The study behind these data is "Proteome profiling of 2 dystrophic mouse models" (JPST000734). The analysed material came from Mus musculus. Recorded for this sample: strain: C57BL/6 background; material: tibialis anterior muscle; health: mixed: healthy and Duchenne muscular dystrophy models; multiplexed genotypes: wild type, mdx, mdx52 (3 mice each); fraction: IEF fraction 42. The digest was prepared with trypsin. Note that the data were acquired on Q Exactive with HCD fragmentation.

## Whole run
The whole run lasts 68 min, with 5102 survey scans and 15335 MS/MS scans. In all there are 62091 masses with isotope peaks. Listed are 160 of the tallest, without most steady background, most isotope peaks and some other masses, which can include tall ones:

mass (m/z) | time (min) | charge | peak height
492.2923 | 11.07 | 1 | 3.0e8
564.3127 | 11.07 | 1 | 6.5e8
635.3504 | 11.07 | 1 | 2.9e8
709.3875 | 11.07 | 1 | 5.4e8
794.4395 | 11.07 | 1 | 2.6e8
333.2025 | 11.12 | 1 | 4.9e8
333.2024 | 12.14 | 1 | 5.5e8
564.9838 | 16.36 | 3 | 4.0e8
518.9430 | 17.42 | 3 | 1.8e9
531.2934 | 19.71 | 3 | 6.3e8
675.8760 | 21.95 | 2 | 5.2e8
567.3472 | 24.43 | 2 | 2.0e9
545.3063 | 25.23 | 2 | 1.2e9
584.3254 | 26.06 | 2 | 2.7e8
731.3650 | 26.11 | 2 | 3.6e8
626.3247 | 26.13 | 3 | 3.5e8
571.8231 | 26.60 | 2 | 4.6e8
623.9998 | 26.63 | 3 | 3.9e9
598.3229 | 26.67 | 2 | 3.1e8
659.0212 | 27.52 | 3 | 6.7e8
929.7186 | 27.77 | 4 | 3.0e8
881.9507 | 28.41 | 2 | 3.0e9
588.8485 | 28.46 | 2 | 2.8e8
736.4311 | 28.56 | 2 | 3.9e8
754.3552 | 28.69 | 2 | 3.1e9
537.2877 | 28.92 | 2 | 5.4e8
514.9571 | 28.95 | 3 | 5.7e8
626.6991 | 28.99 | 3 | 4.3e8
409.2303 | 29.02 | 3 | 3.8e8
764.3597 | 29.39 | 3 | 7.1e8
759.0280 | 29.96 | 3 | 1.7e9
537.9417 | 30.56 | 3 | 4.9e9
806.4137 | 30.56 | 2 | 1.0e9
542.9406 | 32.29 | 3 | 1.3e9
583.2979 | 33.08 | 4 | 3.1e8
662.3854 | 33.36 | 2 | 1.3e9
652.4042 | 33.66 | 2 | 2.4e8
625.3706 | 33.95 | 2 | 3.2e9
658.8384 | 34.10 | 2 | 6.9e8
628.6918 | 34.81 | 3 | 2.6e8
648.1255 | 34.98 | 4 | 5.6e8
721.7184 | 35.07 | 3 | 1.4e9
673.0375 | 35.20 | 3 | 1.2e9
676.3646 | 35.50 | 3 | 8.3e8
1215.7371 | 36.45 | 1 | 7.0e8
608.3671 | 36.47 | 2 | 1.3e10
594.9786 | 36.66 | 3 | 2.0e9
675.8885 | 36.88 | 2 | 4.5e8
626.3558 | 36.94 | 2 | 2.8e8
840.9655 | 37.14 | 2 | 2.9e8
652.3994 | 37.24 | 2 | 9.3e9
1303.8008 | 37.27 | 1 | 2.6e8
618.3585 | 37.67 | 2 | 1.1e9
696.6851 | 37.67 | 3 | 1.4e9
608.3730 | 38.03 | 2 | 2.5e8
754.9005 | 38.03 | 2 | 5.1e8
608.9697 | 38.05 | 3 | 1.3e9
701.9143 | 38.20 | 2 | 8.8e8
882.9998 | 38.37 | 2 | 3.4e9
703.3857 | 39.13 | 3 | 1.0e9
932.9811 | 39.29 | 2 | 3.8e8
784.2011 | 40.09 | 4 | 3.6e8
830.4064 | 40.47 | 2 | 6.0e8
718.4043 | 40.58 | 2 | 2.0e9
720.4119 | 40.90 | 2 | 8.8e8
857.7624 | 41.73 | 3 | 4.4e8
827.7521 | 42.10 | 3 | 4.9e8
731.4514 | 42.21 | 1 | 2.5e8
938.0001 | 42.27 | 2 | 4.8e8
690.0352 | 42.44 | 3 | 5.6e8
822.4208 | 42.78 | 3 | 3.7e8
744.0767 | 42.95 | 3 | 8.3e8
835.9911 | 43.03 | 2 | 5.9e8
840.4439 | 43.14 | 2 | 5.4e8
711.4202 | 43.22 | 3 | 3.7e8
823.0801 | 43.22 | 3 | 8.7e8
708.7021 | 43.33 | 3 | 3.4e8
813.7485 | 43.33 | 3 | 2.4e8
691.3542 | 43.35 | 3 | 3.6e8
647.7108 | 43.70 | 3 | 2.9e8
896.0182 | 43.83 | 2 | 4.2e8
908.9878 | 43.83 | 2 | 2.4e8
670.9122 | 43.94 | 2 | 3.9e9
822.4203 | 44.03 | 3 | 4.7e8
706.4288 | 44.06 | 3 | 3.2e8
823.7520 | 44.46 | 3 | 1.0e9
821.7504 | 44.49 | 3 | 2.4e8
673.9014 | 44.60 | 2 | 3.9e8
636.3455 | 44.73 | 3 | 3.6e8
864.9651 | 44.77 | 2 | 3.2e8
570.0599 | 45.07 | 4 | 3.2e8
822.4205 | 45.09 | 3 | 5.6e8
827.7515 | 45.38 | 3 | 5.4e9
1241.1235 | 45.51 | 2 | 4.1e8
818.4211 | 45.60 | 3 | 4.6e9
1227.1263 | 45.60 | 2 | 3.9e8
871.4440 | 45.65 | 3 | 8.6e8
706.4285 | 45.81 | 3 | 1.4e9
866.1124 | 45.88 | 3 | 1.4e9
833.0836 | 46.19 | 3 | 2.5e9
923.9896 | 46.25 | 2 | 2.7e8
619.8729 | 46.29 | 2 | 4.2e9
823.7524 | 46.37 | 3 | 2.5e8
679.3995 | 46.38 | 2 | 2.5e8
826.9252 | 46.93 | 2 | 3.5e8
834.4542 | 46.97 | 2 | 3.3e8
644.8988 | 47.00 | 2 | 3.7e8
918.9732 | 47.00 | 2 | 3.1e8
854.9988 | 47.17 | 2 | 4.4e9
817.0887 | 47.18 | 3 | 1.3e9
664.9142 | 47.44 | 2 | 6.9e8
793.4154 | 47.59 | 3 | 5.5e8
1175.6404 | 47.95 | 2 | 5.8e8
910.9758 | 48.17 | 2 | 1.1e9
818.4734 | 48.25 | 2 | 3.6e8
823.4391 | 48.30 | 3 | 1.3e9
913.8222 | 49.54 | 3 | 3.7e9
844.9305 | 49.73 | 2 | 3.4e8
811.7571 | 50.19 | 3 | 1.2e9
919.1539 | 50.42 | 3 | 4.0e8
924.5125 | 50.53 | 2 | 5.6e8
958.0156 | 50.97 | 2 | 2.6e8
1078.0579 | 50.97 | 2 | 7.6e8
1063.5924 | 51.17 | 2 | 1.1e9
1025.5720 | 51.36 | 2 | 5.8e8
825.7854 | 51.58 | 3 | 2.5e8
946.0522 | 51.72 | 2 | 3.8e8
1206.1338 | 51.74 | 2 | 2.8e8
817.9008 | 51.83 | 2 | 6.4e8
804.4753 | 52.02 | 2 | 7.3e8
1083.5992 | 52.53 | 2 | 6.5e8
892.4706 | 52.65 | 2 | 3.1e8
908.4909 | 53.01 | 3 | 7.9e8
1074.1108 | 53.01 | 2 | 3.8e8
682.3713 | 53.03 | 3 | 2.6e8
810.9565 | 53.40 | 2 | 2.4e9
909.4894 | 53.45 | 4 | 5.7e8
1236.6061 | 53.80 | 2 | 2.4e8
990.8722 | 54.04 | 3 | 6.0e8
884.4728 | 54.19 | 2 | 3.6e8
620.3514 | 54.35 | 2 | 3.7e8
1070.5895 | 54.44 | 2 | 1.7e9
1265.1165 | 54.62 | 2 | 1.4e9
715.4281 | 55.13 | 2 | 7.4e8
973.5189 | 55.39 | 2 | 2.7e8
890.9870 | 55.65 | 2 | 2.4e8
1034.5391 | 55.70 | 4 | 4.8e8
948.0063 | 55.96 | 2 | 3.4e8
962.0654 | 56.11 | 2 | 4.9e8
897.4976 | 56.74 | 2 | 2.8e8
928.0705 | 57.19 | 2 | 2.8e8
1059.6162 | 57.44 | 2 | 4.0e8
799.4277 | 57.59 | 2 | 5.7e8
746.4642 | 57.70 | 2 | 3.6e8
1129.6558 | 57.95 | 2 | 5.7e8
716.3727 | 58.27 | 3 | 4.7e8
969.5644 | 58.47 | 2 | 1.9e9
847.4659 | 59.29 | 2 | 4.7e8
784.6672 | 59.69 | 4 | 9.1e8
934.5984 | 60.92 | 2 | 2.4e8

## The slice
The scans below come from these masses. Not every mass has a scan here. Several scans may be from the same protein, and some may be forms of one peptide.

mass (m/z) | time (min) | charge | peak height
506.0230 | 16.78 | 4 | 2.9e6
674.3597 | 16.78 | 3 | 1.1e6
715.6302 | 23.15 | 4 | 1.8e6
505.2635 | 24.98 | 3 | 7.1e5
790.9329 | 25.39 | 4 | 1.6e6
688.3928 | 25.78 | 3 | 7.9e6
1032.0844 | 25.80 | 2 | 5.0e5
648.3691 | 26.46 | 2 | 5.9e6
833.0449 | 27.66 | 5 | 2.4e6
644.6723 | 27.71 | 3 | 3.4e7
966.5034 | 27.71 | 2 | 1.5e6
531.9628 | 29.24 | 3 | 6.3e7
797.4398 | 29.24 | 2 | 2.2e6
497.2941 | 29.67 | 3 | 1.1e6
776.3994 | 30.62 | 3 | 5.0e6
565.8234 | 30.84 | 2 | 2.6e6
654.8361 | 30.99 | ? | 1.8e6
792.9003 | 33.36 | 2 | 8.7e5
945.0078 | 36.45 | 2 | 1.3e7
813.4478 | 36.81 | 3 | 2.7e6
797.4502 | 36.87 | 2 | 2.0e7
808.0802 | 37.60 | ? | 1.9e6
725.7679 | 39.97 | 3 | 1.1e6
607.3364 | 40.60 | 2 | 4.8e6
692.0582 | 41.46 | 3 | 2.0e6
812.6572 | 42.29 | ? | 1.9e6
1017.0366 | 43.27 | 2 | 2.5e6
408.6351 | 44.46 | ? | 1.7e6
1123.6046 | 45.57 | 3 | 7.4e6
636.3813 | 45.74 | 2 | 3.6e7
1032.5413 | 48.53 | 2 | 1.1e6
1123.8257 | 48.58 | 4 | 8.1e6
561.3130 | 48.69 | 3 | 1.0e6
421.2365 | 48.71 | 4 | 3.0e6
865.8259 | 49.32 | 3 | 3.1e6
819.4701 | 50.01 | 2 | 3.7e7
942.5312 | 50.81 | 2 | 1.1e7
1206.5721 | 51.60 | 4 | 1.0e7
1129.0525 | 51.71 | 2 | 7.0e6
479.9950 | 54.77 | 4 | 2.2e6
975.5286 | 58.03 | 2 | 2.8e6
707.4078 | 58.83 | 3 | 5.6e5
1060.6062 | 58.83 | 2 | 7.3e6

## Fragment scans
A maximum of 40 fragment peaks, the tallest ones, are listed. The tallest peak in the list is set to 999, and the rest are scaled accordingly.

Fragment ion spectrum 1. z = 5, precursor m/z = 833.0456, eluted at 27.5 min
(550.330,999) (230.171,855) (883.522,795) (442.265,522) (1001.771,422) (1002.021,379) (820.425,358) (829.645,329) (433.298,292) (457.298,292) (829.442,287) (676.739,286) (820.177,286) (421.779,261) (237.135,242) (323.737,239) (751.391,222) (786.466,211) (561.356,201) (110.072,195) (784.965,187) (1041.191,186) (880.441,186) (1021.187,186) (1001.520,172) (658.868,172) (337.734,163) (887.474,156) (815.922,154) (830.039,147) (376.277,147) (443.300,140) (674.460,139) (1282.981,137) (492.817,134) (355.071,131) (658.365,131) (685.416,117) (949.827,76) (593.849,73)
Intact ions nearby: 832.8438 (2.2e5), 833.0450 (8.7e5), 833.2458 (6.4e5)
Assignments:
y1 376.277
y2 433.298
y3 561.356
y5 786.466
y6 883.522
y6(2+) 442.265
y8(2+) 685.416
y12(3+) 676.739
y21(3+) 1021.187
b2 674.460
b2(2+) 337.734
b4(2+) 421.779
b5(2+) 457.298
b6(2+) 492.817
b7(2+) 550.330
b8(2+) 593.849
b9(2+) 658.365
b12(2+) 815.922
b13(2+) 880.441
parent-17(5+) 829.442
cleaved tag 230.171
b9(2+) 13C 658.868
parent-17(5+) 13C 829.645
Best match: [TMT6plex]-SK[TMT6plex]PAAADSEGEEEEEDTAK[TMT6plex]EK[TMT6plex]EPPQQGK[TMT6plex] selected as M+1 (99%)
Source protein: ATP-binding cassette sub-family F member 1 (Abcf1, Q6P542)

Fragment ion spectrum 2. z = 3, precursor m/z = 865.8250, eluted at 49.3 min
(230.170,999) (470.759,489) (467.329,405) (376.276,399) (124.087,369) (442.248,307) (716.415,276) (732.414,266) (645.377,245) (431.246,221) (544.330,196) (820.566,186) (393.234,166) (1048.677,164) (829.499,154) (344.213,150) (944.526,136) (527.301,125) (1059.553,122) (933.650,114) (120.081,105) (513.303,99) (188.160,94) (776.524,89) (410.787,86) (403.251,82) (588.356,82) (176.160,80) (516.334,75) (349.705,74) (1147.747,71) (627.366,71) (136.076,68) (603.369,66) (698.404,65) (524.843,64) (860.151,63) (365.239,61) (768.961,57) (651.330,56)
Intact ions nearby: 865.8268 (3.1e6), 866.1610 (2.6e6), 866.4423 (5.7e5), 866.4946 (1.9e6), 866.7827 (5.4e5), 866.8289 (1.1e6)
Assignments:
y1 376.276
y3 820.566
y3(2+) 410.787
y4 933.650
y4(2+) 467.329
y5 1048.677
y5(2+) 524.843
y6 1147.747
y9(2+) 768.961
b1 344.213
b2 431.246
b3 544.330
b4 645.377
b5 716.415
b6 829.499
b7 944.526
b8 1059.553
b3-17 527.301
b4-18 627.366
b5-18 698.404
a2 403.251
a3 516.334
parent-17(3+) 860.151
Imm-F 120.081
cleaved tag 230.170
Best match: [TMT6plex]-NSLTALDDNQFVDISK[TMT6plex]K[TMT6plex] (99%)
Source protein: Catenin alpha-3 (Ctnna3, Q65CL1)

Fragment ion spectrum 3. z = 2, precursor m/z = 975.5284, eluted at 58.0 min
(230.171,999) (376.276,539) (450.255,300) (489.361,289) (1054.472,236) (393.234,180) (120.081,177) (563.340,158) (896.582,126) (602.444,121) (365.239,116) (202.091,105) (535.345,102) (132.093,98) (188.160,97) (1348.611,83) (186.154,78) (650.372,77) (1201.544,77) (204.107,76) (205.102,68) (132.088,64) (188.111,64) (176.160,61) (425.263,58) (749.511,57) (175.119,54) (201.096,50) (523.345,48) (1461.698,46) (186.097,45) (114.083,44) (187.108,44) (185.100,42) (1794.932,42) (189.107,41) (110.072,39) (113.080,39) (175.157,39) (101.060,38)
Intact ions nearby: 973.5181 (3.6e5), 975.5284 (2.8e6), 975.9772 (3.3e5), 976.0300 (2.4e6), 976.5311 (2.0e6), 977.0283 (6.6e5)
Assignments:
y1 376.276
y2 489.361
y3 602.444
y4 749.511
y5 896.582
b1 393.234
b2 450.255
b3 563.340
b4 650.372
b7 1054.472
b8 1201.544
b9 1348.611
b10 1461.698
a1 365.239
a3 535.345
Imm-F 120.081
cleaved tag 230.171
Best match: [TMT6plex]-YGLSC[Carbamidomethyl]EDFFILK[TMT6plex] (99%)
Source protein: N-acyl-phosphatidylethanolamine-hydrolyzing phospholipase D (Napepld, Q8BH82)

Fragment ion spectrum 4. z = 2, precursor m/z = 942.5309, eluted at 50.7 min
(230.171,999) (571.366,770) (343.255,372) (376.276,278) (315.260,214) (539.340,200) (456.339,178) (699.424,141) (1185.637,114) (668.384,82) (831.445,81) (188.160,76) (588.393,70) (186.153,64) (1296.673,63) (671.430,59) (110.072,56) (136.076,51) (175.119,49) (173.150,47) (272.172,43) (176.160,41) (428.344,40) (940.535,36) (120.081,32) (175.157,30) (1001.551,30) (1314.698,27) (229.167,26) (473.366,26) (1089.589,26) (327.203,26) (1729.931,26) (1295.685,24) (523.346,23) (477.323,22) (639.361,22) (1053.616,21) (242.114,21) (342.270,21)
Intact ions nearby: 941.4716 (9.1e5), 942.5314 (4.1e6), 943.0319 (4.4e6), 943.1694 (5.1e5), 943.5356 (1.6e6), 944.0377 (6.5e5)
Assignments:
y1 376.276
y2 539.340
y3 668.384
y4 831.445
y6 1001.551
y8 1185.637
b1 343.255
b2 456.339
b3 571.366
b4 699.424
b7 940.535
b8 1053.616
y9-18 1295.685
y9-17 1296.673
a1 315.260
a2 428.344
a4 671.430
internal PSG 242.114
Imm-Y 136.076
cleaved tag 230.171
Best match: [TMT6plex]-LLDQPSGLYEYK[TMT6plex] (99%)
Source protein: Phosphatidylcholine transfer protein (Pctp, P53808)

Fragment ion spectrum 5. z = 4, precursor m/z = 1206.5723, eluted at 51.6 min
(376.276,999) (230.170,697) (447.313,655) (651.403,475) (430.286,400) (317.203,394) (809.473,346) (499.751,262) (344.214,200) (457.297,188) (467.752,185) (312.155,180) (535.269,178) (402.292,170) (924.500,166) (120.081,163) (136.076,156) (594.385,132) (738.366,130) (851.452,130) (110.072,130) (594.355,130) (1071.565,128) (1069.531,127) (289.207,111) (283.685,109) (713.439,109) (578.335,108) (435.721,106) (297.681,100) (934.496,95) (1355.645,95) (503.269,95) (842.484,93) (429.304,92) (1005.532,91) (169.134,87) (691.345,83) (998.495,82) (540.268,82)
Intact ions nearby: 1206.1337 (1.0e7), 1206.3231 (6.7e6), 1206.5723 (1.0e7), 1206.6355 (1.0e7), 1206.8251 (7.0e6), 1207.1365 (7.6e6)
Assignments:
y1 376.276
y2 447.313
y3 594.385
y4 651.403
y6 809.473
y7 924.500
y8 1071.565
b1 344.214
b2 457.297
b3 594.355
b3(2+) 297.681
b5(2+) 435.721
b6 998.495
b6(2+) 499.751
b7 1069.531
b7(2+) 535.269
y2-17 430.286
b6-64 934.496
b7-64 1005.532
a2 429.304
internal PVD 312.155
internal PVDLD 540.268
Imm-H 110.072
Imm-F 120.081
Imm-Y 136.076
cleaved tag 230.170
Best match: [TMT6plex]-NLHM[Oxidation]EQAPVDLDQPTSSFHVGTC[Carbamidomethyl]FANAESGTYFDGTGFAK[TMT6plex] selected as M+2 (70%); or [TMT6plex]-NLHM[Oxidation]EQAPVDLDQPTSSFHVGTC[Carbamidomethyl]FAN[Deamidated]AESGTYFDGTGFAK[TMT6plex] selected as M+1 (15%); or another sequence or form (15%)
Source protein: Laminin subunit alpha-2 (Lama2, Q60675)

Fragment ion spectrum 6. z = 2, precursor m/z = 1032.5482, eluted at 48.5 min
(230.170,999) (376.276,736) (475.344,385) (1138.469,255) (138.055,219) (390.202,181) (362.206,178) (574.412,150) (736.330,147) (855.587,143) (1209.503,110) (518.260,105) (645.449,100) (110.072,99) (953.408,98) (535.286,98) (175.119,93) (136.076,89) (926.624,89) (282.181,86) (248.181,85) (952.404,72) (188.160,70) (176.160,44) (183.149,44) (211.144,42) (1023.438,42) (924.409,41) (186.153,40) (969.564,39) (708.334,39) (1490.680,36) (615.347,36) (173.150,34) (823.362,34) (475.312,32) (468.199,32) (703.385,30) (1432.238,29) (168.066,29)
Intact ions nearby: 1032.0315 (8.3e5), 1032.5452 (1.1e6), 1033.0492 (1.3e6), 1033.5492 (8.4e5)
Assignments:
y1 376.276
y2 475.344
y3 574.412
y4 645.449
y6 855.587
y7 926.624
b1 390.202
b2 518.260
b3 736.330
b4 823.362
b5 952.404
b6 1023.438
b7 1138.469
b8 1209.503
b11 1490.680
a1 362.206
a3 708.334
a5 924.409
internal PL-28 183.149
internal PL 211.144
internal APL 282.181
cleaved tag 230.170
Best match: [TMT6plex]-C[Carbamidomethyl]QW[Dioxidation]SEADAPLAVVK[TMT6plex] (90%)
Source protein: Scaffold attachment factor B1 (Safb, D3YXK2) (or a close relative)

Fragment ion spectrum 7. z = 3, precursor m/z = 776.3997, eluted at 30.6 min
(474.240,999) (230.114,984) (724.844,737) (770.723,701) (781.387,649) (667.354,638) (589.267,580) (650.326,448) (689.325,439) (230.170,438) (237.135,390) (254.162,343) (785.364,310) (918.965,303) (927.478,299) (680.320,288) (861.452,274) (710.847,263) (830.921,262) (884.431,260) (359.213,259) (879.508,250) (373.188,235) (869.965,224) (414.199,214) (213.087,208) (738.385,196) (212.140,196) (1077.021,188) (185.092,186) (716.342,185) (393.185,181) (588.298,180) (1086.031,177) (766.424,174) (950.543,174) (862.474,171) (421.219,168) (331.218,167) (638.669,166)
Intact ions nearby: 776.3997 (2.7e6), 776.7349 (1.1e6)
Assignments:
y2 230.114
y4 414.199
y6 667.354
y7 766.424
y8 879.508
y9 950.543
y17(2+) 869.965
y18(2+) 927.478
b1 359.213
b2 474.240
b3 589.267
b4(2+) 373.188
b11(2+) 689.325
b12(2+) 724.844
b13(2+) 781.387
b14(2+) 830.921
y2-17 213.087
y6-17 650.326
y8-17 862.474
y17-17(2+) 861.452
y18-17(2+) 918.965
b5-17 785.364
b5-17(2+) 393.185
b6-17 884.431
b11-18(2+) 680.320
a1 331.218
parent-17(3+) 770.723
internal PS 185.092
internal PR 254.162
cleaved tag 230.170
Best match: [TMT6plex]-EDDRGVSQSSSALVPRPSPN (99%)
Source protein: Junctophilin-1 (Jph1, Q9ET80)

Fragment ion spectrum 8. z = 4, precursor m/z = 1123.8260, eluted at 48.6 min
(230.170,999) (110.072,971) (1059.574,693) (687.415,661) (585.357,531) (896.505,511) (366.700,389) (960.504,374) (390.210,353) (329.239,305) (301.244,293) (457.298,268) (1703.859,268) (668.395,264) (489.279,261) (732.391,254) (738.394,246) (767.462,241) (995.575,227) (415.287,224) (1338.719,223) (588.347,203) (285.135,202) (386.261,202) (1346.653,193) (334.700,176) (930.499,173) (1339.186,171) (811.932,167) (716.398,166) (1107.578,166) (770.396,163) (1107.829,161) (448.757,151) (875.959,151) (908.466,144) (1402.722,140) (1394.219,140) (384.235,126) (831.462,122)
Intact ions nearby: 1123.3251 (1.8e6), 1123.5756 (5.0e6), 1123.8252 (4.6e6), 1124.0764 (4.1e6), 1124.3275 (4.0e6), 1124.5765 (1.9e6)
Assignments:
y4 390.210
y5 489.279
y6 588.347
y7 687.415
y9 930.499
y13 1346.653
y16 1703.859
b1 329.239
b2 386.261
b3 457.298
b4 585.357
b5 732.391
b6 831.462
b7 960.504
b8 1059.574
b11 1402.722
b12(2+) 770.396
b21(2+) 1394.219
b5-64 668.395
b6-64 767.462
b7-64 896.505
b8-64 995.575
b11-64 1338.719
a1 301.244
internal HF 285.135
internal GK[TMT6plex] 415.287
Imm-H 110.072
cleaved tag 230.170
Best match: [TMT6plex]-VGAQM[Oxidation]VEVQSQHFQINSEDGK[TMT6plex]PLFSAEEQDVVVGTGR selected as M+2 (90%)
Source protein: Gamma-sarcoglycan (Sgcg, P82348)

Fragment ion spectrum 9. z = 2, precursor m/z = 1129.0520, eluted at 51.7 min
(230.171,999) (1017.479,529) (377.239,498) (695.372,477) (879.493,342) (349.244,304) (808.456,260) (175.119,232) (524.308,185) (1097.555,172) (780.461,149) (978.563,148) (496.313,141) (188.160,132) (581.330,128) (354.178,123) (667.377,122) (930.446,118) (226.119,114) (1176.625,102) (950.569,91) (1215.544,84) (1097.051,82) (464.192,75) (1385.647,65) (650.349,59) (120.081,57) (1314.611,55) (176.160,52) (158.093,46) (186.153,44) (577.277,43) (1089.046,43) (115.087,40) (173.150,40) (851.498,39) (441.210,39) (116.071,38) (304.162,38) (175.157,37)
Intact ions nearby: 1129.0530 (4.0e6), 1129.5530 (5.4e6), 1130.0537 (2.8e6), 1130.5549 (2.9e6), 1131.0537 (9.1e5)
Assignments:
y1 175.119
y2 304.162
y3 464.192
y4 577.277
y7 930.446
y8 1017.479
b1 377.239
b2 524.308
b3 581.330
b4 695.372
b5 808.456
b6 879.493
b7 978.563
y1-17 158.093
y10-64 1215.544
y11-64 1314.611
y12-64 1385.647
b9-64 1176.625
a1 349.244
a2 496.313
a4 667.377
a5 780.461
a6 851.498
a7 950.569
parent-64(2+) 1097.051
internal PQ 226.119
internal PQQ 354.178
internal SPQQ 441.210
Imm-F 120.081
cleaved tag 230.171
parent-64(2+) 13C 1097.555
Best match: [TMT6plex]-FFGNLAVM[Oxidation]DSPQQIC[Carbamidomethyl]ER (99%)
Source protein: 26S proteasome non-ATPase regulatory subunit 5 (Psmd5, Q8BJY1)

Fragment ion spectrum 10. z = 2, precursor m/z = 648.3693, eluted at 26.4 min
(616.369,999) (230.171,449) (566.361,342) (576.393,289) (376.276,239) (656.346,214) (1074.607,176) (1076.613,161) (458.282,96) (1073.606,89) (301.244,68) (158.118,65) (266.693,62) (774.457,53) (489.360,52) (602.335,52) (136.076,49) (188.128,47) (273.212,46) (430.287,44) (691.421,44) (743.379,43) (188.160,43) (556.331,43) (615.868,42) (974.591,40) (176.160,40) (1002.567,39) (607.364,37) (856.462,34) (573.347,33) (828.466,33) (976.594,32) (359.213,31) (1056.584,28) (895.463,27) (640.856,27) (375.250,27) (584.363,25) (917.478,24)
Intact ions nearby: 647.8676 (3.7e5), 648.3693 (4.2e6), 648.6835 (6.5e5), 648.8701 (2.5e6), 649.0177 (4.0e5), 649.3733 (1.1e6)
Assignments:
y1 376.276
y2 489.360
y3 576.393
y4 691.421
b1 359.213
b2 458.282
y5-64 774.457
b4-64 656.346
b5-64 743.379
b6-64 856.462
a2 430.287
parent-64(2+) 616.369
cleaved tag 230.171
Best match: [TMT6plex]-EVM[Oxidation]DSLK[TMT6plex] (99%)
Source protein: Structural maintenance of chromosomes protein 4 (Smc4, Q8CG47)

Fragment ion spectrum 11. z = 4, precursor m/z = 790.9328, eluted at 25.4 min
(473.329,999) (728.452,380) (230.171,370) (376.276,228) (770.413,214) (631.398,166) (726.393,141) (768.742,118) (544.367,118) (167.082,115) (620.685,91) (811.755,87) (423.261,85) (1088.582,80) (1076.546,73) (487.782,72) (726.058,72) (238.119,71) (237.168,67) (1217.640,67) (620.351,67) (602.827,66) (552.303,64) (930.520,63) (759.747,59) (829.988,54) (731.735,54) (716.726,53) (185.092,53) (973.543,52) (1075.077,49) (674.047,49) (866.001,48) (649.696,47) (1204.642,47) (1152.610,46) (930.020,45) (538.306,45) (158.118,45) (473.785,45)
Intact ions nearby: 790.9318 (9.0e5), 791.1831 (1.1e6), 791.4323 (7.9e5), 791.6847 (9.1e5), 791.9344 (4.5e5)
Assignments:
y1 376.276
y2 473.329
y2(2+) 237.168
y3 544.367
y4 631.398
y5 728.452
y13(2+) 930.520
b3(2+) 423.261
b4(2+) 487.782
b5(2+) 552.303
b6 1204.642
b6(2+) 602.827
b8(2+) 829.988
b10(2+) 930.020
b10(3+) 620.351
b11(2+) 973.543
b13(2+) 1088.582
b13(3+) 726.058
b14(2+) 1152.610
b14(3+) 768.742
b15(3+) 811.755
internal PS-18 167.082
internal PS 185.092
cleaved tag 230.171
b10(3+) 13C 620.685
b13(3+) 13C 726.393
Best match: [TMT6plex]-K[TMT6plex]EEEETPK[TMT6plex]AESTEQEPSAPK[TMT6plex] (99%)
Source protein: Cleavage and polyadenylation specificity factor subunit 1 (Cpsf1, Q9EPU4)

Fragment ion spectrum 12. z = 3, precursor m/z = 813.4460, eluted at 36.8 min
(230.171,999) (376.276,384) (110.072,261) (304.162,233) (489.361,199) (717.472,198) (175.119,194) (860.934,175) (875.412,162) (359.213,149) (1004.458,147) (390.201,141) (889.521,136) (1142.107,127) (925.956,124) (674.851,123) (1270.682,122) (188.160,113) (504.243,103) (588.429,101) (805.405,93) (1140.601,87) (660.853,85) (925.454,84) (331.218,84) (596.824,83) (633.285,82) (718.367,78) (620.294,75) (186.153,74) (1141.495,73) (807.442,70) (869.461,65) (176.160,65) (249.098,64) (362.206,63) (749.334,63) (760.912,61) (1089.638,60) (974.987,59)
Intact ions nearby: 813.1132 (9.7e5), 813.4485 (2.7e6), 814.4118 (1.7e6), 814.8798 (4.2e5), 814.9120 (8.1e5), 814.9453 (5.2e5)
Assignments:
y1 376.276
y2 489.361
y3 588.429
y4 717.472
y6 889.521
y8 1089.638
b1 390.201
b3 620.294
b4 749.334
b7(2+) 674.851
b8(2+) 718.367
b11(2+) 860.934
b12(2+) 925.454
b13(2+) 974.987
a1 362.206
parent-17(3+) 807.442
cleaved tag 230.171
b12(2+) 13C 925.956
Best match: [TMT6plex]-C[Carbamidomethyl]TEENK[TMT6plex]QSLGDEVLK[TMT6plex] selected as M+1 (99%)
Source protein: Neuroblastoma amplified sequence (Nbas, E9Q411)

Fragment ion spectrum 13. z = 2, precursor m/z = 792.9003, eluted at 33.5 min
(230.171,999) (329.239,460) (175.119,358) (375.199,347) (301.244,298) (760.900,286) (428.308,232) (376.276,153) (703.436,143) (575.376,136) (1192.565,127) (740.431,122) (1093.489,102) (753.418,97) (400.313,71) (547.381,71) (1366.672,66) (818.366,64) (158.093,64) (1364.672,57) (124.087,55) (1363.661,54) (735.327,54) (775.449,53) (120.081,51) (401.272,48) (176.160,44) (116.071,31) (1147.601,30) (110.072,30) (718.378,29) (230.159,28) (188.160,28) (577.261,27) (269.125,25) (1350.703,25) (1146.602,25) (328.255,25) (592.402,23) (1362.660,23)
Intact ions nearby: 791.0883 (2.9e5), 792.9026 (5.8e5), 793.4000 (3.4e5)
Assignments:
y1 175.119
y3 375.199
y5 577.261
y7 735.327
b1 329.239
b2 428.308
b3 575.376
b4 703.436
y1-17 158.093
y8-64 818.366
y10-64 1093.489
y11-64 1192.565
b9-64 1146.602
a1 301.244
a2 400.313
a3 547.381
parent-64(2+) 760.900
Imm-F 120.081
cleaved tag 230.171
b9-64 13C 1147.601
Best match: [TMT6plex]-VVFQM[Oxidation]GTSDAER (99%)
Source protein: tRNA-dihydrouridine(20) synthase [NAD(P)+]-like (Dus2, Q9D7B1)

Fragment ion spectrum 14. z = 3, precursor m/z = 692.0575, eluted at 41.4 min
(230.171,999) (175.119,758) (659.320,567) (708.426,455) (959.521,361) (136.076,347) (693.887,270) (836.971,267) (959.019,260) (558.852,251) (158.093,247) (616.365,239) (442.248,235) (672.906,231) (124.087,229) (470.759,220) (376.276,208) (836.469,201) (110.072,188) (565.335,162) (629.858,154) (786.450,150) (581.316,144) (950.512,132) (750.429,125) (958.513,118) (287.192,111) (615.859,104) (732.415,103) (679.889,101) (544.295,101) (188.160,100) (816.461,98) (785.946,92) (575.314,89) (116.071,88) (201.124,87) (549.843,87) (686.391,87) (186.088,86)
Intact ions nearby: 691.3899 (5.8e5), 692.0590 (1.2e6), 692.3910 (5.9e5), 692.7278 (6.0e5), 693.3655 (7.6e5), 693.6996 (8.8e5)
Assignments:
y1 175.119
y5 575.314
y7 816.461
y10(2+) 708.426
b1 287.192
b3 544.295
b4 659.320
b6(2+) 565.335
b7(2+) 629.858
b8(2+) 693.887
b9(2+) 750.429
b10(2+) 785.946
b11(2+) 836.469
y1-17 158.093
internal TV 201.124
cleaved tag 230.171
b10(2+) 13C 786.450
b11(2+) 13C 836.971
Best match: [TMT6plex]-GQEDLK[TMT6plex]EQLATVER (75%); or another sequence or form (25%)

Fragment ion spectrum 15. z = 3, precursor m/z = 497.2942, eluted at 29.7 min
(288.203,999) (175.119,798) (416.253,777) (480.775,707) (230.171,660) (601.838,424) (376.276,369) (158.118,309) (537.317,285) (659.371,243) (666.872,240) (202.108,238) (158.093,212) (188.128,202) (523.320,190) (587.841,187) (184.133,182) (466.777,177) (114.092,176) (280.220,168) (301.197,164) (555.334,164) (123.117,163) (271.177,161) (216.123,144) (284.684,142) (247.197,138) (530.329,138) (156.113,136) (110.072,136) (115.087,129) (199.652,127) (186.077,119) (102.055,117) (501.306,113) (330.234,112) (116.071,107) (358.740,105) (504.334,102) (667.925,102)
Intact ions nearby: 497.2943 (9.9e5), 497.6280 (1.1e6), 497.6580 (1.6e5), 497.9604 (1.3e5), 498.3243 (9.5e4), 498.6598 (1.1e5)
Assignments:
y1 175.119
y2 288.203
y4 530.329
y5 659.371
b2(2+) 358.740
b3(2+) 416.253
b4(2+) 480.775
b5(2+) 537.317
b6(2+) 601.838
y1-17 158.093
y2-17 271.177
Imm-E 102.055
cleaved tag 230.171
Best match: [TMT6plex]-K[TMT6plex]EDELELR (99%)
Source protein: E3 ubiquitin-protein ligase SH3RF1 (Sh3rf1, Q69ZI1)

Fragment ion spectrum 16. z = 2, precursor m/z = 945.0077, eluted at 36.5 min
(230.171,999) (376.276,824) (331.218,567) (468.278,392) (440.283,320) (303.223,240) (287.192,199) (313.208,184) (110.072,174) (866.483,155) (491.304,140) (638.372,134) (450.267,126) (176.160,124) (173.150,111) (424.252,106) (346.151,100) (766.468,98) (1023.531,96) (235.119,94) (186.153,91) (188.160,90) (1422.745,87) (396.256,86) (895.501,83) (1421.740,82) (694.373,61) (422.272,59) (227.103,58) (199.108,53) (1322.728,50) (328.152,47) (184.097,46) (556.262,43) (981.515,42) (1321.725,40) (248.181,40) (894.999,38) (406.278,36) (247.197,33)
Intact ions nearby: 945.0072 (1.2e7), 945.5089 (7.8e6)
Assignments:
y1 376.276
y2 491.304
y3 638.372
y4 866.483
y5 981.515
y9 1421.740
b1 331.218
b2 468.278
b4 694.373
b7 1023.531
b2-18 450.267
a1 303.223
a2 440.283
internal PE-28 199.108
internal PE 227.103
internal HP 235.119
internal PET 328.152
internal PETLD 556.262
Imm-H 110.072
cleaved tag 230.171
y9 13C 1422.745
Best match: [TMT6plex]-THPETLDK[Succinyl]FDK[TMT6plex] (90%)
Source protein: Myoglobin (Mb, P04247)

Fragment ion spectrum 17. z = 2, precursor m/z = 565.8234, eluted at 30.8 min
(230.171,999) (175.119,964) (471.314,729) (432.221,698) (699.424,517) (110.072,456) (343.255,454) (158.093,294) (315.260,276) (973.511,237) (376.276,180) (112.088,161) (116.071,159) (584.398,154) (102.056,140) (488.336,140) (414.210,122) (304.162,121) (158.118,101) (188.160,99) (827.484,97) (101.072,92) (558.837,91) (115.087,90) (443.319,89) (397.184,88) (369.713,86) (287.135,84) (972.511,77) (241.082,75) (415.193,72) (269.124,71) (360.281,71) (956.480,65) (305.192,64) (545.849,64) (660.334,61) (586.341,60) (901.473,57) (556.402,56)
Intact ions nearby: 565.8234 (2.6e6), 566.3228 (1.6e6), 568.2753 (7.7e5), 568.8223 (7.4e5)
Assignments:
y1 175.119
y2 304.162
y3 432.221
y5 660.334
b1 343.255
b2 471.314
b3 584.398
b4 699.424
b5 827.484
y1-17 158.093
y2-17 287.135
y3-18 414.210
y3-17 415.193
a1 315.260
a2 443.319
a3 556.402
Imm-Q 101.072
Imm-E 102.056
Imm-R-17 112.088
cleaved tag 230.171
Best match: [TMT6plex]-LQLDQER (99%)
Source protein: Actin-related protein 5 (Actr5, Q80US4)

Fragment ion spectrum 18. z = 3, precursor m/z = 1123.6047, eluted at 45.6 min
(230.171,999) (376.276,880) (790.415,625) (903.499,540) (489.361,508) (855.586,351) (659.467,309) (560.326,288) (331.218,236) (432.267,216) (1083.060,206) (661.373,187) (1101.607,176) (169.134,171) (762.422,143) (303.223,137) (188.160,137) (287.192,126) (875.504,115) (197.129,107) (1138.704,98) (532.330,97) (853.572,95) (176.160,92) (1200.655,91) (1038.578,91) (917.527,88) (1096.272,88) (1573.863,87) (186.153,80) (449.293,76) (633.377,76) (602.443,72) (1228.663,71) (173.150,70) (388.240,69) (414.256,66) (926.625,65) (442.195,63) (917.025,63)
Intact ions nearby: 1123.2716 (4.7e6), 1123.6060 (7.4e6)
Assignments:
y1 376.276
y2 489.361
y3 602.443
y4 659.467
y6 855.586
y7 926.625
b1 331.218
b2 432.267
b3 560.326
b4 661.373
b5 790.415
b6 903.499
b9 1228.663
b18(2+) 1083.060
y9-64 1138.704
b2-18 414.256
a1 303.223
a3 532.330
a4 633.377
a5 762.422
a6 875.504
parent-64(3+) 1101.607
internal PV-28 169.134
internal PV 197.129
internal PTAGD 442.195
cleaved tag 230.171
Best match: [TMT6plex]-TTQTELPVENQPRPTAGDEM[Oxidation]APVGILK[TMT6plex] selected as M+2 (95%)
Source protein: KN motif and ankyrin repeat domain-containing protein 3 (Kank3, Q9Z1P7)

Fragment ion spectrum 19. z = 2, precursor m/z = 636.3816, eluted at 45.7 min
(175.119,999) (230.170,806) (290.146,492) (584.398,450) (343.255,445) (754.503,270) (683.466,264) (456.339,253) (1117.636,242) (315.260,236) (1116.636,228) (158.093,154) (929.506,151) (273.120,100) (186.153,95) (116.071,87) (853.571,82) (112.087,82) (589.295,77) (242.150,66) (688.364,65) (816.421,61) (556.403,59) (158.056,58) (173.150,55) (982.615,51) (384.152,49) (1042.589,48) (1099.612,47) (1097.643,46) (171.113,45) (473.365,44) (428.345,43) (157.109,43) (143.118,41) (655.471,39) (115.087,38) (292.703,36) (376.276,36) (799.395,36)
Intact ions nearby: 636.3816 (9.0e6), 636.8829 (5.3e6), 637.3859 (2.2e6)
Assignments:
y1 175.119
y2 290.146
y5 589.295
y6 688.364
y7 816.421
y8 929.506
b1 343.255
b2 456.339
b3 584.398
b4 683.466
b5 754.503
b6 853.571
b7 982.615
b8 1097.643
y1-18 157.109
y1-17 158.093
y2-17 273.120
y7-17 799.395
a1 315.260
a2 428.345
a3 556.403
a4 655.471
internal VA-28 143.118
internal VA 171.113
internal LQ 242.150
Imm-R-17 112.087
cleaved tag 230.170
Best match: [TMT6plex]-LLQVAVEDR (99%)
Source protein: Dystrophin (Dmd, P11531)

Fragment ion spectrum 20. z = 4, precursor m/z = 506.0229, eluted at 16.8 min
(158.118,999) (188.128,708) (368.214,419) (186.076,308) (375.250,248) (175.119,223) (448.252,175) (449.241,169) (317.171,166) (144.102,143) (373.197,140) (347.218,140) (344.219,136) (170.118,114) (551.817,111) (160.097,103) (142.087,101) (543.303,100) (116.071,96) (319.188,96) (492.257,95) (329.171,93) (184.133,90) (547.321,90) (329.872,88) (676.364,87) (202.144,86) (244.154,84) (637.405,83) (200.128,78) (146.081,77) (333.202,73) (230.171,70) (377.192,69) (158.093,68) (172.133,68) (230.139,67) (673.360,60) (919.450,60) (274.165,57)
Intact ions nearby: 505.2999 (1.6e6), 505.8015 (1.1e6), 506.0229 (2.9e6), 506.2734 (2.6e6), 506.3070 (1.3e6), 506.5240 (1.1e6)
Assignments:
y1 175.119
y4 448.252
y5 547.321
y5(2+) 274.165
y6 676.364
y8 919.450
b4(3+) 329.872
b5(2+) 551.817
b5(3+) 368.214
b7(2+) 673.360
b7(3+) 449.241
b8(3+) 492.257
y1-17 158.093
b5-17(2+) 543.303
cleaved tag 230.171
Best match: [TMT6plex]-EK[TMT6plex]RDDQDEVSSVR (99%)
Source protein: La ribonucleoprotein 1B (Larp1b, F6U5V1)

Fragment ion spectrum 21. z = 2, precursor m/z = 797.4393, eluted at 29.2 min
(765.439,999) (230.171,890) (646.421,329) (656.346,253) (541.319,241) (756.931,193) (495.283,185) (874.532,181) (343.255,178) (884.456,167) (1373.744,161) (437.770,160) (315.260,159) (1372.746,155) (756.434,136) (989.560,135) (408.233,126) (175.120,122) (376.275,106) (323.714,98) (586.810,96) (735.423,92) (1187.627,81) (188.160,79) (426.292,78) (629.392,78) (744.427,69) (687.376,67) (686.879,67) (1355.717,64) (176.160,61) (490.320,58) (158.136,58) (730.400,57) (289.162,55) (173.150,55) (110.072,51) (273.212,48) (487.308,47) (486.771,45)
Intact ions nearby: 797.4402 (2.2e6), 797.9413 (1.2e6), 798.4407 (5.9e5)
Assignments:
y1 376.275
y2 490.320
y3 646.421
y5 874.532
y5(2+) 437.770
y6 989.560
y6(2+) 495.283
b1 343.255
y3-17 629.392
y4-17 744.427
y6-17(2+) 486.771
y8-64 1187.627
b2-64 426.292
b3-64 541.319
b4-64 656.346
b6-64 884.456
a1 315.260
parent-64(2+) 765.439
cleaved tag 230.171
Best match: [TMT6plex]-LM[Oxidation]DDLDRNK[TMT6plex] (99%)
Source protein: Protein S100-A6 (S100a6, P14069)

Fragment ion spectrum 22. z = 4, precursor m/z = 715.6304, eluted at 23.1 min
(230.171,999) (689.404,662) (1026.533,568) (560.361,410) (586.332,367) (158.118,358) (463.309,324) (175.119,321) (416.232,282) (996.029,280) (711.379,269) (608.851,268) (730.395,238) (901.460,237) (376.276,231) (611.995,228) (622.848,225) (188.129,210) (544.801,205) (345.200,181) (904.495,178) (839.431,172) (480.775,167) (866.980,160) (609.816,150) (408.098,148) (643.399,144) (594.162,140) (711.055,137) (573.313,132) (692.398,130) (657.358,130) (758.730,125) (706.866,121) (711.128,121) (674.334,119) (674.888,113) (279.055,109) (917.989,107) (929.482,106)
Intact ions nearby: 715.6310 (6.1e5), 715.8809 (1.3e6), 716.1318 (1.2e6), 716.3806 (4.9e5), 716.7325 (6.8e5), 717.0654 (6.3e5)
Assignments:
y1 175.119
y6 586.332
y10 929.482
y11 1026.533
y12(2+) 692.398
b1 345.200
b4(2+) 480.775
b6(2+) 609.816
b7(2+) 674.334
b9(3+) 611.995
b14(3+) 758.730
parent-18(4+) 711.128
parent-17(4+) 711.379
cleaved tag 230.171
Best match: [TMT6plex]-DK[TMT6plex]EEEEEEK[TMT6plex]PGTGQPAGVSR (90%)
Source protein: Beta-gamma crystallin domain containing 3 (Crybg3, A0A338P6N4)

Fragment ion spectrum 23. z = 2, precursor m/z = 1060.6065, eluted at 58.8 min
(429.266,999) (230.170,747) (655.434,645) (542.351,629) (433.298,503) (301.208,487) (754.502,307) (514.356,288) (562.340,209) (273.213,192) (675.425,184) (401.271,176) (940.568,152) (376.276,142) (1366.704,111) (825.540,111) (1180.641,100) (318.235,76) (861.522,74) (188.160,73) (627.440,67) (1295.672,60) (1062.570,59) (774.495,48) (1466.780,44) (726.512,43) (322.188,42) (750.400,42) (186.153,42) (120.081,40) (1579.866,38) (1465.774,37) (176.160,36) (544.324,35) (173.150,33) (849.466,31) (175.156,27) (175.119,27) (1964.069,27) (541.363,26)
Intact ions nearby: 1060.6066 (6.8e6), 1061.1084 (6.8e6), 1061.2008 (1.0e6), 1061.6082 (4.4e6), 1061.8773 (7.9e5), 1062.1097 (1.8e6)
Assignments:
y1 376.276
y2 433.298
y3 562.340
y4 675.425
y5 774.495
y6 861.522
y8 1180.641
y9 1295.672
y10 1366.704
y11 1465.774
b1 301.208
b2 429.266
b3 542.351
b4 655.434
b5 754.502
b6 825.540
b7 940.568
y3-18 544.324
y7-17 1062.570
a1 273.213
a2 401.271
a3 514.356
a4 627.440
a5 726.512
cleaved tag 230.170
y11 13C 1466.780
Best match: [TMT6plex]-AQILVADTW[Dioxidation]SVLEGK[TMT6plex] (90%)
Source protein: Queuosine 5'-phosphate N-glycosylase/hydrolase (QNG1, G3X8U3)

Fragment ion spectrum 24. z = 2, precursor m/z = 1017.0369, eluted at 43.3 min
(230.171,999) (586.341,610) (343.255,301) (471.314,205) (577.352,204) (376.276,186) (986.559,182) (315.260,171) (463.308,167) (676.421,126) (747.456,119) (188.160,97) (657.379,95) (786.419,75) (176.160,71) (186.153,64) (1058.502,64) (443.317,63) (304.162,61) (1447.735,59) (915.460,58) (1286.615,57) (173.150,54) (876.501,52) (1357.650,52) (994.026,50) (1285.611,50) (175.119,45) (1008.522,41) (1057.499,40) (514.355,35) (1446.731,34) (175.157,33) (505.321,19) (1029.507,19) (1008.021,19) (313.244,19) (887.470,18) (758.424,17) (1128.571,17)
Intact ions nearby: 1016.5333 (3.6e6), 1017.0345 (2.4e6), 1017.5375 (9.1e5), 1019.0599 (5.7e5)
Assignments: none made
Best match: unidentified

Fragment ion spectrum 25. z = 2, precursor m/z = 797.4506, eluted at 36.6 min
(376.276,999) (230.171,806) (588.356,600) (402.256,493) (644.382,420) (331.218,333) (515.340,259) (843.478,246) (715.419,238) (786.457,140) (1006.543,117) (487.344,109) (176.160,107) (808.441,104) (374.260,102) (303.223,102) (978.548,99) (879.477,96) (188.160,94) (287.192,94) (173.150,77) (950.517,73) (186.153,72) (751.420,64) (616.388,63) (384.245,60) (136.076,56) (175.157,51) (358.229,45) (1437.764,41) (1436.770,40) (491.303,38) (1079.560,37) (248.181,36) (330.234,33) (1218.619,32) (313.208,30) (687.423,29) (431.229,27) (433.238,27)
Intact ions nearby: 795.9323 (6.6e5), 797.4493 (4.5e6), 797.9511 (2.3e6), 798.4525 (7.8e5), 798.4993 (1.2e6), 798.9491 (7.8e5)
Assignments:
y1 376.276
y2 491.303
y3 588.356
y4 751.420
y5 808.441
y6 879.477
y7 950.517
y8 1079.560
b1 331.218
b2 402.256
b3 515.340
b4 644.382
b5 715.419
b6 786.457
b7 843.478
b8 1006.543
b10 1218.619
b2-18 384.245
a1 303.223
a2 374.260
a3 487.344
a4 616.388
a5 687.423
a8 978.548
Imm-Y 136.076
cleaved tag 230.171
Best match: [TMT6plex]-TAIQ[Deamidated]AAGYPDK[TMT6plex] (99%)
Source protein: Beta-enolase (Eno3, P21550)

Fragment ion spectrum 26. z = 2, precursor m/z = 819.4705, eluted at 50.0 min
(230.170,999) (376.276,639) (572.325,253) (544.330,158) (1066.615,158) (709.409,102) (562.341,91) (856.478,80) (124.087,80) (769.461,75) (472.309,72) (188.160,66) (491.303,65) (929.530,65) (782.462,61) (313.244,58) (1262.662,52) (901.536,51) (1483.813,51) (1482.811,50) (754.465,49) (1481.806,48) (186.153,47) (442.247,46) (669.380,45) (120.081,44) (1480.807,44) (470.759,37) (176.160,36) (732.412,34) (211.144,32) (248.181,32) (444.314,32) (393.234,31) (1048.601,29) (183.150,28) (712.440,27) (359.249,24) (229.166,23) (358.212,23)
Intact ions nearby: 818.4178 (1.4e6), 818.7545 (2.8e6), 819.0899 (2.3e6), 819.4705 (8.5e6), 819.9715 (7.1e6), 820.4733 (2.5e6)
Assignments:
y1 376.276
y2 491.303
y3 562.341
y4 709.409
y5 856.478
y7 1066.615
b2 572.325
b3 669.380
b4 782.462
b5 929.530
b8 1262.662
y1-17 359.249
y7-18 1048.601
a2 544.330
a4 754.465
a5 901.536
internal PL-28 183.150
internal PL 211.144
internal PLF 358.212
Imm-F 120.081
cleaved tag 230.170
Best match: [TMT6plex]-NK[Succinyl]PLFFADK[TMT6plex] (90%)
Source protein: Annexin A6 (Anxa6, P14824)

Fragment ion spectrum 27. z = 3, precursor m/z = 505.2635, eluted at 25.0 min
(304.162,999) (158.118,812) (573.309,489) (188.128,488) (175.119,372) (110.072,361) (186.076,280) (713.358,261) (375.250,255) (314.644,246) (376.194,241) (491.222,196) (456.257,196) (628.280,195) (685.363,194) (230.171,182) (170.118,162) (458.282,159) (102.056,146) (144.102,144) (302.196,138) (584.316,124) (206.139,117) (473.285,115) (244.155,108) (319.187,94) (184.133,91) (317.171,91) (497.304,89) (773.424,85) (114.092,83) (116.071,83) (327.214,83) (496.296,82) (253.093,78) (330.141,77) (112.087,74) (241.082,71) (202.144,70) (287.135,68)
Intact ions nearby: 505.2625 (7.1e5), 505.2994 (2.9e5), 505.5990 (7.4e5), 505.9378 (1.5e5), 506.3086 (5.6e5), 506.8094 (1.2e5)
Assignments:
y1 175.119
y3 376.194
y4 491.222
y5 628.280
y5(2+) 314.644
b1 458.282
b2 573.309
b4 773.424
Imm-H 110.072
Imm-R-17 112.087
cleaved tag 230.171
Best match: [TMT6plex]-K[Succinyl]DLSIHDNSR (90%)
Source protein: Protein unc-45 homolog B (Unc45b, Q8CGY6)

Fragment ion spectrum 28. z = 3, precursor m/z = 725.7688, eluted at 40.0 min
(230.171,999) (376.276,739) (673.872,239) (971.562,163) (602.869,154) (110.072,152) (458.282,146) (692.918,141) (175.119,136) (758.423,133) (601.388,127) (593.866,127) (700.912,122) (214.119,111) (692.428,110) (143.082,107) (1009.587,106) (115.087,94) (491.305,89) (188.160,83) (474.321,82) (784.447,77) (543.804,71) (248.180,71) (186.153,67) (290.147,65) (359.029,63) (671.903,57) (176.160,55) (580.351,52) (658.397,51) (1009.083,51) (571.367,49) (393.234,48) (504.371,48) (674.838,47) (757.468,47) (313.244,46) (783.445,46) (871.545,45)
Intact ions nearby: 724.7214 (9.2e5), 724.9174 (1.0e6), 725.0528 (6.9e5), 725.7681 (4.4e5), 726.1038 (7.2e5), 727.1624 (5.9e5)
Assignments:
y1 376.276
y2 491.305
y4(2+) 474.321
y6(2+) 602.869
b1 458.282
b2 571.367
b3 658.397
b4 757.468
b6 971.562
y6-18(2+) 593.866
y8-18(2+) 700.912
cleaved tag 230.171
Best match: [TMT6plex]-K[Succinyl]LSVVDQEK[TMT6plex]VDK[TMT6plex] (90%)
Source protein: Beta-enolase (Eno3, P21550)

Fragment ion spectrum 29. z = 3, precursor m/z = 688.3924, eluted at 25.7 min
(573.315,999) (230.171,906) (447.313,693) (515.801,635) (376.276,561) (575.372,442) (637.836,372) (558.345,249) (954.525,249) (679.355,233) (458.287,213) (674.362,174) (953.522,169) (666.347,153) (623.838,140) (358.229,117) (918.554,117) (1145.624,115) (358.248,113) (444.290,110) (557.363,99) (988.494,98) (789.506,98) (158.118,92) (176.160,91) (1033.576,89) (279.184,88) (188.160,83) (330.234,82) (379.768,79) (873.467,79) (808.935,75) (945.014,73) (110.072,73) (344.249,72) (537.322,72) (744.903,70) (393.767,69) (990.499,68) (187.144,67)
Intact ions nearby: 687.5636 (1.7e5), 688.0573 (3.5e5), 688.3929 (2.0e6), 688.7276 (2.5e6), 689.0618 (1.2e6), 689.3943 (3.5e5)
Assignments:
y1 376.276
y2 447.313
y3 575.372
y5 789.506
y6 918.554
y7 1033.576
b1 358.229
b2(2+) 358.248
b3(2+) 393.767
b4(2+) 458.287
b5(2+) 515.801
b6 1145.624
b6(2+) 573.315
b7(2+) 637.836
b9(2+) 744.903
b10(2+) 808.935
y3-18 557.363
y3-17 558.345
b8-18(2+) 679.355
a1 330.234
cleaved tag 230.171
Best match: [TMT6plex]-QK[TMT6plex]AEDDETLQAK[TMT6plex] (99%)
Source protein: Treacle protein (Tcof1, O08784)

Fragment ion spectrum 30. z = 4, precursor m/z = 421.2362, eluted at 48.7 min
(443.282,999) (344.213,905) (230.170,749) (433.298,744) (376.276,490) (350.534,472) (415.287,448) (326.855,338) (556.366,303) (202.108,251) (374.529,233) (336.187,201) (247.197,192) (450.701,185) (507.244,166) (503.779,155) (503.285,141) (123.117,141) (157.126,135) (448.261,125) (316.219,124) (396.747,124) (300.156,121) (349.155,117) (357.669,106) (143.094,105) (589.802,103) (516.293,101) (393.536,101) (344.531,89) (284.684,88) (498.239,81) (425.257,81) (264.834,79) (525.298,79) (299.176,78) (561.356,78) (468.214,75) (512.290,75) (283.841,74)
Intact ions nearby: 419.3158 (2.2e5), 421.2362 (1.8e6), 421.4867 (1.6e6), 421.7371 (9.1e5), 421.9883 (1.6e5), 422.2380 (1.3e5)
Assignments:
y1 376.276
y2 433.298
y4 561.356
y5(2+) 357.669
y7(2+) 450.701
y8(2+) 507.244
b1 344.213
b2 443.282
b3 556.366
y5-17(2+) 349.155
y8-18(2+) 498.239
a1 316.219
a2 415.287
internal LGE 300.156
cleaved tag 230.170
Best match: [TMT6plex]-NVLLLGEDGAGK[TMT6plex] + a calcium ion in place of two protons (+37.947 Da) (site open) (90%)
Source protein: Cytoplasmic dynein 1 light intermediate chain 1 (Dync1li1, Q8R1Q8)

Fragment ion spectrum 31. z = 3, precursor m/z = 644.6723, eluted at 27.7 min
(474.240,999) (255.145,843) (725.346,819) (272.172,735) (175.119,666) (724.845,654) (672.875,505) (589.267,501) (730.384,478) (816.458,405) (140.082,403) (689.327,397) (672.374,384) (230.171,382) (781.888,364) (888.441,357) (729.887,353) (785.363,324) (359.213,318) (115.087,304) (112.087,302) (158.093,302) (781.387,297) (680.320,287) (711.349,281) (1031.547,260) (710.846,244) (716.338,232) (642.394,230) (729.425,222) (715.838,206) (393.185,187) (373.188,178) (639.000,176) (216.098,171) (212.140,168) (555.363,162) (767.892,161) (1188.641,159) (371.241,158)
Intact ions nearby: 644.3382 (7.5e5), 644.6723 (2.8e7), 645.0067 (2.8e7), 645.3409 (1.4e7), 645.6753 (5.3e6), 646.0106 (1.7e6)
Relative to scan 7, this peptide measures about 395.18 Da lighter. Shared peaks include scan 7's b1, b2, b3, b4(2+), b11(2+), b12(2+) and b13(2+). Moved by the same mass, divided by the ion's charge: scan 7's y6 to 272.172 (y2 here), y7 to 371.241 (y3 here), y9 to 555.363 (y5 here), y17(2+) to 672.374 (y13(2+) here), y18(2+) to 729.887 (y14(2+) here).
Assignments:
y1 175.119
y2 272.172
y3 371.241
y5 555.363
y6 642.394
y7 729.425
y8 816.458
y10 1031.547
y13(2+) 672.374
y14(2+) 729.887
b1 359.213
b2 474.240
b3 589.267
b4(2+) 373.188
b11(2+) 689.327
b12(2+) 724.845
b13(2+) 781.387
y1-17 158.093
y2-17 255.145
b5-17 785.363
b5-17(2+) 393.185
b11-18(2+) 680.320
b12-18(2+) 715.838
b12-17(2+) 716.338
parent-17(3+) 639.000
internal SQ 216.098
Imm-R-17 112.087
cleaved tag 230.171
y13(2+) 13C 672.875
b12(2+) 13C 725.346
y14(2+) 13C 730.384
b13(2+) 13C 781.888
Best match: [TMT6plex]-EDDRGVSQSSSALVPR (99%)
Source protein: Junctophilin-1 (Jph1, Q9ET80)

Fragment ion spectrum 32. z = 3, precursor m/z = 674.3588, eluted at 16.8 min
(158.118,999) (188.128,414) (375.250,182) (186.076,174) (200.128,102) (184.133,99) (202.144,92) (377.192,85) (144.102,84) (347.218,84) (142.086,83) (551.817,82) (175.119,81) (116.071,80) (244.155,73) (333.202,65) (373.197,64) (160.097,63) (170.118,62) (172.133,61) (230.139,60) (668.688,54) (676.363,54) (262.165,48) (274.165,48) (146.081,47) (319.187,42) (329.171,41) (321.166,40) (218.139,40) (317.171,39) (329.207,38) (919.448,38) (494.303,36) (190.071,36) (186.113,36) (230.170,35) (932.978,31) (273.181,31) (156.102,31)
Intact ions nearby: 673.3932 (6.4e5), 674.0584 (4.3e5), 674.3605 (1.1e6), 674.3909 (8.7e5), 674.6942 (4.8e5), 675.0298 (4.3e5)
Same neutral mass as scan 20, in a different charge state and at about the same time. Shared peaks include that scan's b5(2+), y1, y5(2+), y6 and y8.
Assignments:
y1 175.119
y5(2+) 274.165
y6 676.363
y8 919.448
b4(2+) 494.303
b5(2+) 551.817
parent-17(3+) 668.688
cleaved tag 230.170
Best match: [TMT6plex]-EK[TMT6plex]RDDQDEVSSVR (90%)
Source protein: La ribonucleoprotein 1B (Larp1b, F6U5V1)

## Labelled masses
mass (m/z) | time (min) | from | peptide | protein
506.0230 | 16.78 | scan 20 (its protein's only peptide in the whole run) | [TMT6plex]-EK[TMT6plex]RDDQDEVSSVR | Larp1b (rests on one peptide)
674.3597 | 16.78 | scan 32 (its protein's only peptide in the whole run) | [TMT6plex]-EK[TMT6plex]RDDQDEVSSVR | Larp1b (rests on one peptide)
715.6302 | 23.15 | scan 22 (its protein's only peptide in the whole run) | [TMT6plex]-DK[TMT6plex]EEEEEEK[TMT6plex]PGTGQPAGVSR | Crybg3 (rests on one peptide)
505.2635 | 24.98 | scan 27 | [TMT6plex]-K[Succinyl]DLSIHDNSR | Unc45b
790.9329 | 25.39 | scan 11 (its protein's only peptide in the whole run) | [TMT6plex]-K[TMT6plex]EEEETPK[TMT6plex]AESTEQEPSAPK[TMT6plex] | Cpsf1 (rests on one peptide)
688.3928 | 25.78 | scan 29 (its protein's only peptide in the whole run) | [TMT6plex]-QK[TMT6plex]AEDDETLQAK[TMT6plex] | Tcof1 (rests on one peptide)
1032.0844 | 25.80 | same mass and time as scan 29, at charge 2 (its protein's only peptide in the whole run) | [TMT6plex]-QK[TMT6plex]AEDDETLQAK[TMT6plex] | Tcof1 (rests on one peptide)
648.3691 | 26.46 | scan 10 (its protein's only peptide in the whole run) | [TMT6plex]-EVM[Oxidation]DSLK[TMT6plex] | Smc4 (rests on one peptide)
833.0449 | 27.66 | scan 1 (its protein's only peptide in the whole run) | [TMT6plex]-SK[TMT6plex]PAAADSEGEEEEEDTAK[TMT6plex]EK[TMT6plex]EPPQQGK[TMT6plex] selected as M+1 | Abcf1 (rests on one peptide)
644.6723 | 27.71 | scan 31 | [TMT6plex]-EDDRGVSQSSSALVPR | Jph1
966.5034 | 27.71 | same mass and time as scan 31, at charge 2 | [TMT6plex]-EDDRGVSQSSSALVPR | Jph1
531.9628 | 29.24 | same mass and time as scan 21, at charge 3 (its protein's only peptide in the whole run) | [TMT6plex]-LM[Oxidation]DDLDRNK[TMT6plex] | S100a6 (rests on one peptide)
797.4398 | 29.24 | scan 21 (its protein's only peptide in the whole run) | [TMT6plex]-LM[Oxidation]DDLDRNK[TMT6plex] | S100a6 (rests on one peptide)
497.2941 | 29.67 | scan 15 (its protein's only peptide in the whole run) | [TMT6plex]-K[TMT6plex]EDELELR | Sh3rf1 (rests on one peptide)
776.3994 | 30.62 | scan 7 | [TMT6plex]-EDDRGVSQSSSALVPRPSPN | Jph1
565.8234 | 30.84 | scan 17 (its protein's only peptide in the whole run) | [TMT6plex]-LQLDQER | Actr5 (rests on one peptide)
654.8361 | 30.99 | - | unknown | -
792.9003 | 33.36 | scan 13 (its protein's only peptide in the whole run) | [TMT6plex]-VVFQM[Oxidation]GTSDAER | Dus2 (rests on one peptide)
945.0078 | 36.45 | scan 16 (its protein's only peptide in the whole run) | [TMT6plex]-THPETLDK[Succinyl]FDK[TMT6plex] | Mb (rests on one peptide)
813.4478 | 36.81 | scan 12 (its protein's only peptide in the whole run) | [TMT6plex]-C[Carbamidomethyl]TEENK[TMT6plex]QSLGDEVLK[TMT6plex] selected as M+1 | Nbas (rests on one peptide)
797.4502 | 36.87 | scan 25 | [TMT6plex]-TAIQ[Deamidated]AAGYPDK[TMT6plex] | Eno3
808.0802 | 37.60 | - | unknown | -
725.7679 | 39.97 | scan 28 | [TMT6plex]-K[Succinyl]LSVVDQEK[TMT6plex]VDK[TMT6plex] | Eno3
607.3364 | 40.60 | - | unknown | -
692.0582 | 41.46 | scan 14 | [TMT6plex]-GQEDLK[TMT6plex]EQLATVER (uncertain) | -
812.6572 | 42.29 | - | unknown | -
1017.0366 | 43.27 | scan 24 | unknown | -
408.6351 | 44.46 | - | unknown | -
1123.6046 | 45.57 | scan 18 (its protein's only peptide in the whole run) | [TMT6plex]-TTQTELPVENQPRPTAGDEM[Oxidation]APVGILK[TMT6plex] selected as M+2 | Kank3 (rests on one peptide)
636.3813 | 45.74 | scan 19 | [TMT6plex]-LLQVAVEDR | Dmd
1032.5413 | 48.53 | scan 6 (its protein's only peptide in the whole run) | [TMT6plex]-C[Carbamidomethyl]QW[Dioxidation]SEADAPLAVVK[TMT6plex] | Safb (or a close relative) (rests on one peptide)
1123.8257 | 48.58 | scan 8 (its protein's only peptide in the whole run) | [TMT6plex]-VGAQM[Oxidation]VEVQSQHFQINSEDGK[TMT6plex]PLFSAEEQDVVVGTGR selected as M+2 | Sgcg (rests on one peptide)
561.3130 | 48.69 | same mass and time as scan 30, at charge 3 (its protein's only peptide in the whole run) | [TMT6plex]-NVLLLGEDGAGK[TMT6plex] with a calcium ion in place of two protons (+37.947 Da); the site is not settled | Dync1li1 (rests on one peptide)
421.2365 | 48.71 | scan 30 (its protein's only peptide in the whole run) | [TMT6plex]-NVLLLGEDGAGK[TMT6plex] with a calcium ion in place of two protons (+37.947 Da); the site is not settled | Dync1li1 (rests on one peptide)
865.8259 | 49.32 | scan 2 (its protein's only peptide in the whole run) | [TMT6plex]-NSLTALDDNQFVDISK[TMT6plex]K[TMT6plex] | Ctnna3 (rests on one peptide)
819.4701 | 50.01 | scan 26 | [TMT6plex]-NK[Succinyl]PLFFADK[TMT6plex] | Anxa6
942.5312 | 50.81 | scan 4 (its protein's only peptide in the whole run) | [TMT6plex]-LLDQPSGLYEYK[TMT6plex] | Pctp (rests on one peptide)
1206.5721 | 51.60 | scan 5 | [TMT6plex]-NLHM[Oxidation]EQAPVDLDQPTSSFHVGTC[Carbamidomethyl]FANAESGTYFDGTGFAK[TMT6plex] selected as M+2 (uncertain) | Lama2
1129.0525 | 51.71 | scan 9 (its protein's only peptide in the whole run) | [TMT6plex]-FFGNLAVM[Oxidation]DSPQQIC[Carbamidomethyl]ER | Psmd5 (rests on one peptide)
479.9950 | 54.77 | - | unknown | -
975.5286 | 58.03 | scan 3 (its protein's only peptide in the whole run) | [TMT6plex]-YGLSC[Carbamidomethyl]EDFFILK[TMT6plex] | Napepld (rests on one peptide)
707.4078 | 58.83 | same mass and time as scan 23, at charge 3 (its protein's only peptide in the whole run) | [TMT6plex]-AQILVADTW[Dioxidation]SVLEGK[TMT6plex] | QNG1 (rests on one peptide)
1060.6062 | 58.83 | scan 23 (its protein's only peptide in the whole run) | [TMT6plex]-AQILVADTW[Dioxidation]SVLEGK[TMT6plex] | QNG1 (rests on one peptide)

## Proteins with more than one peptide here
- Scans 7 and 31: 2 peptides of Junctophilin-1 (Jph1, Q9ET80). These scans cover residues 567-586 of its 660 residues.
- Scans 25 and 28: 2 peptides of Beta-enolase (Eno3, P21550). These scans cover residues 81-92 and 229-239 of its 434 residues.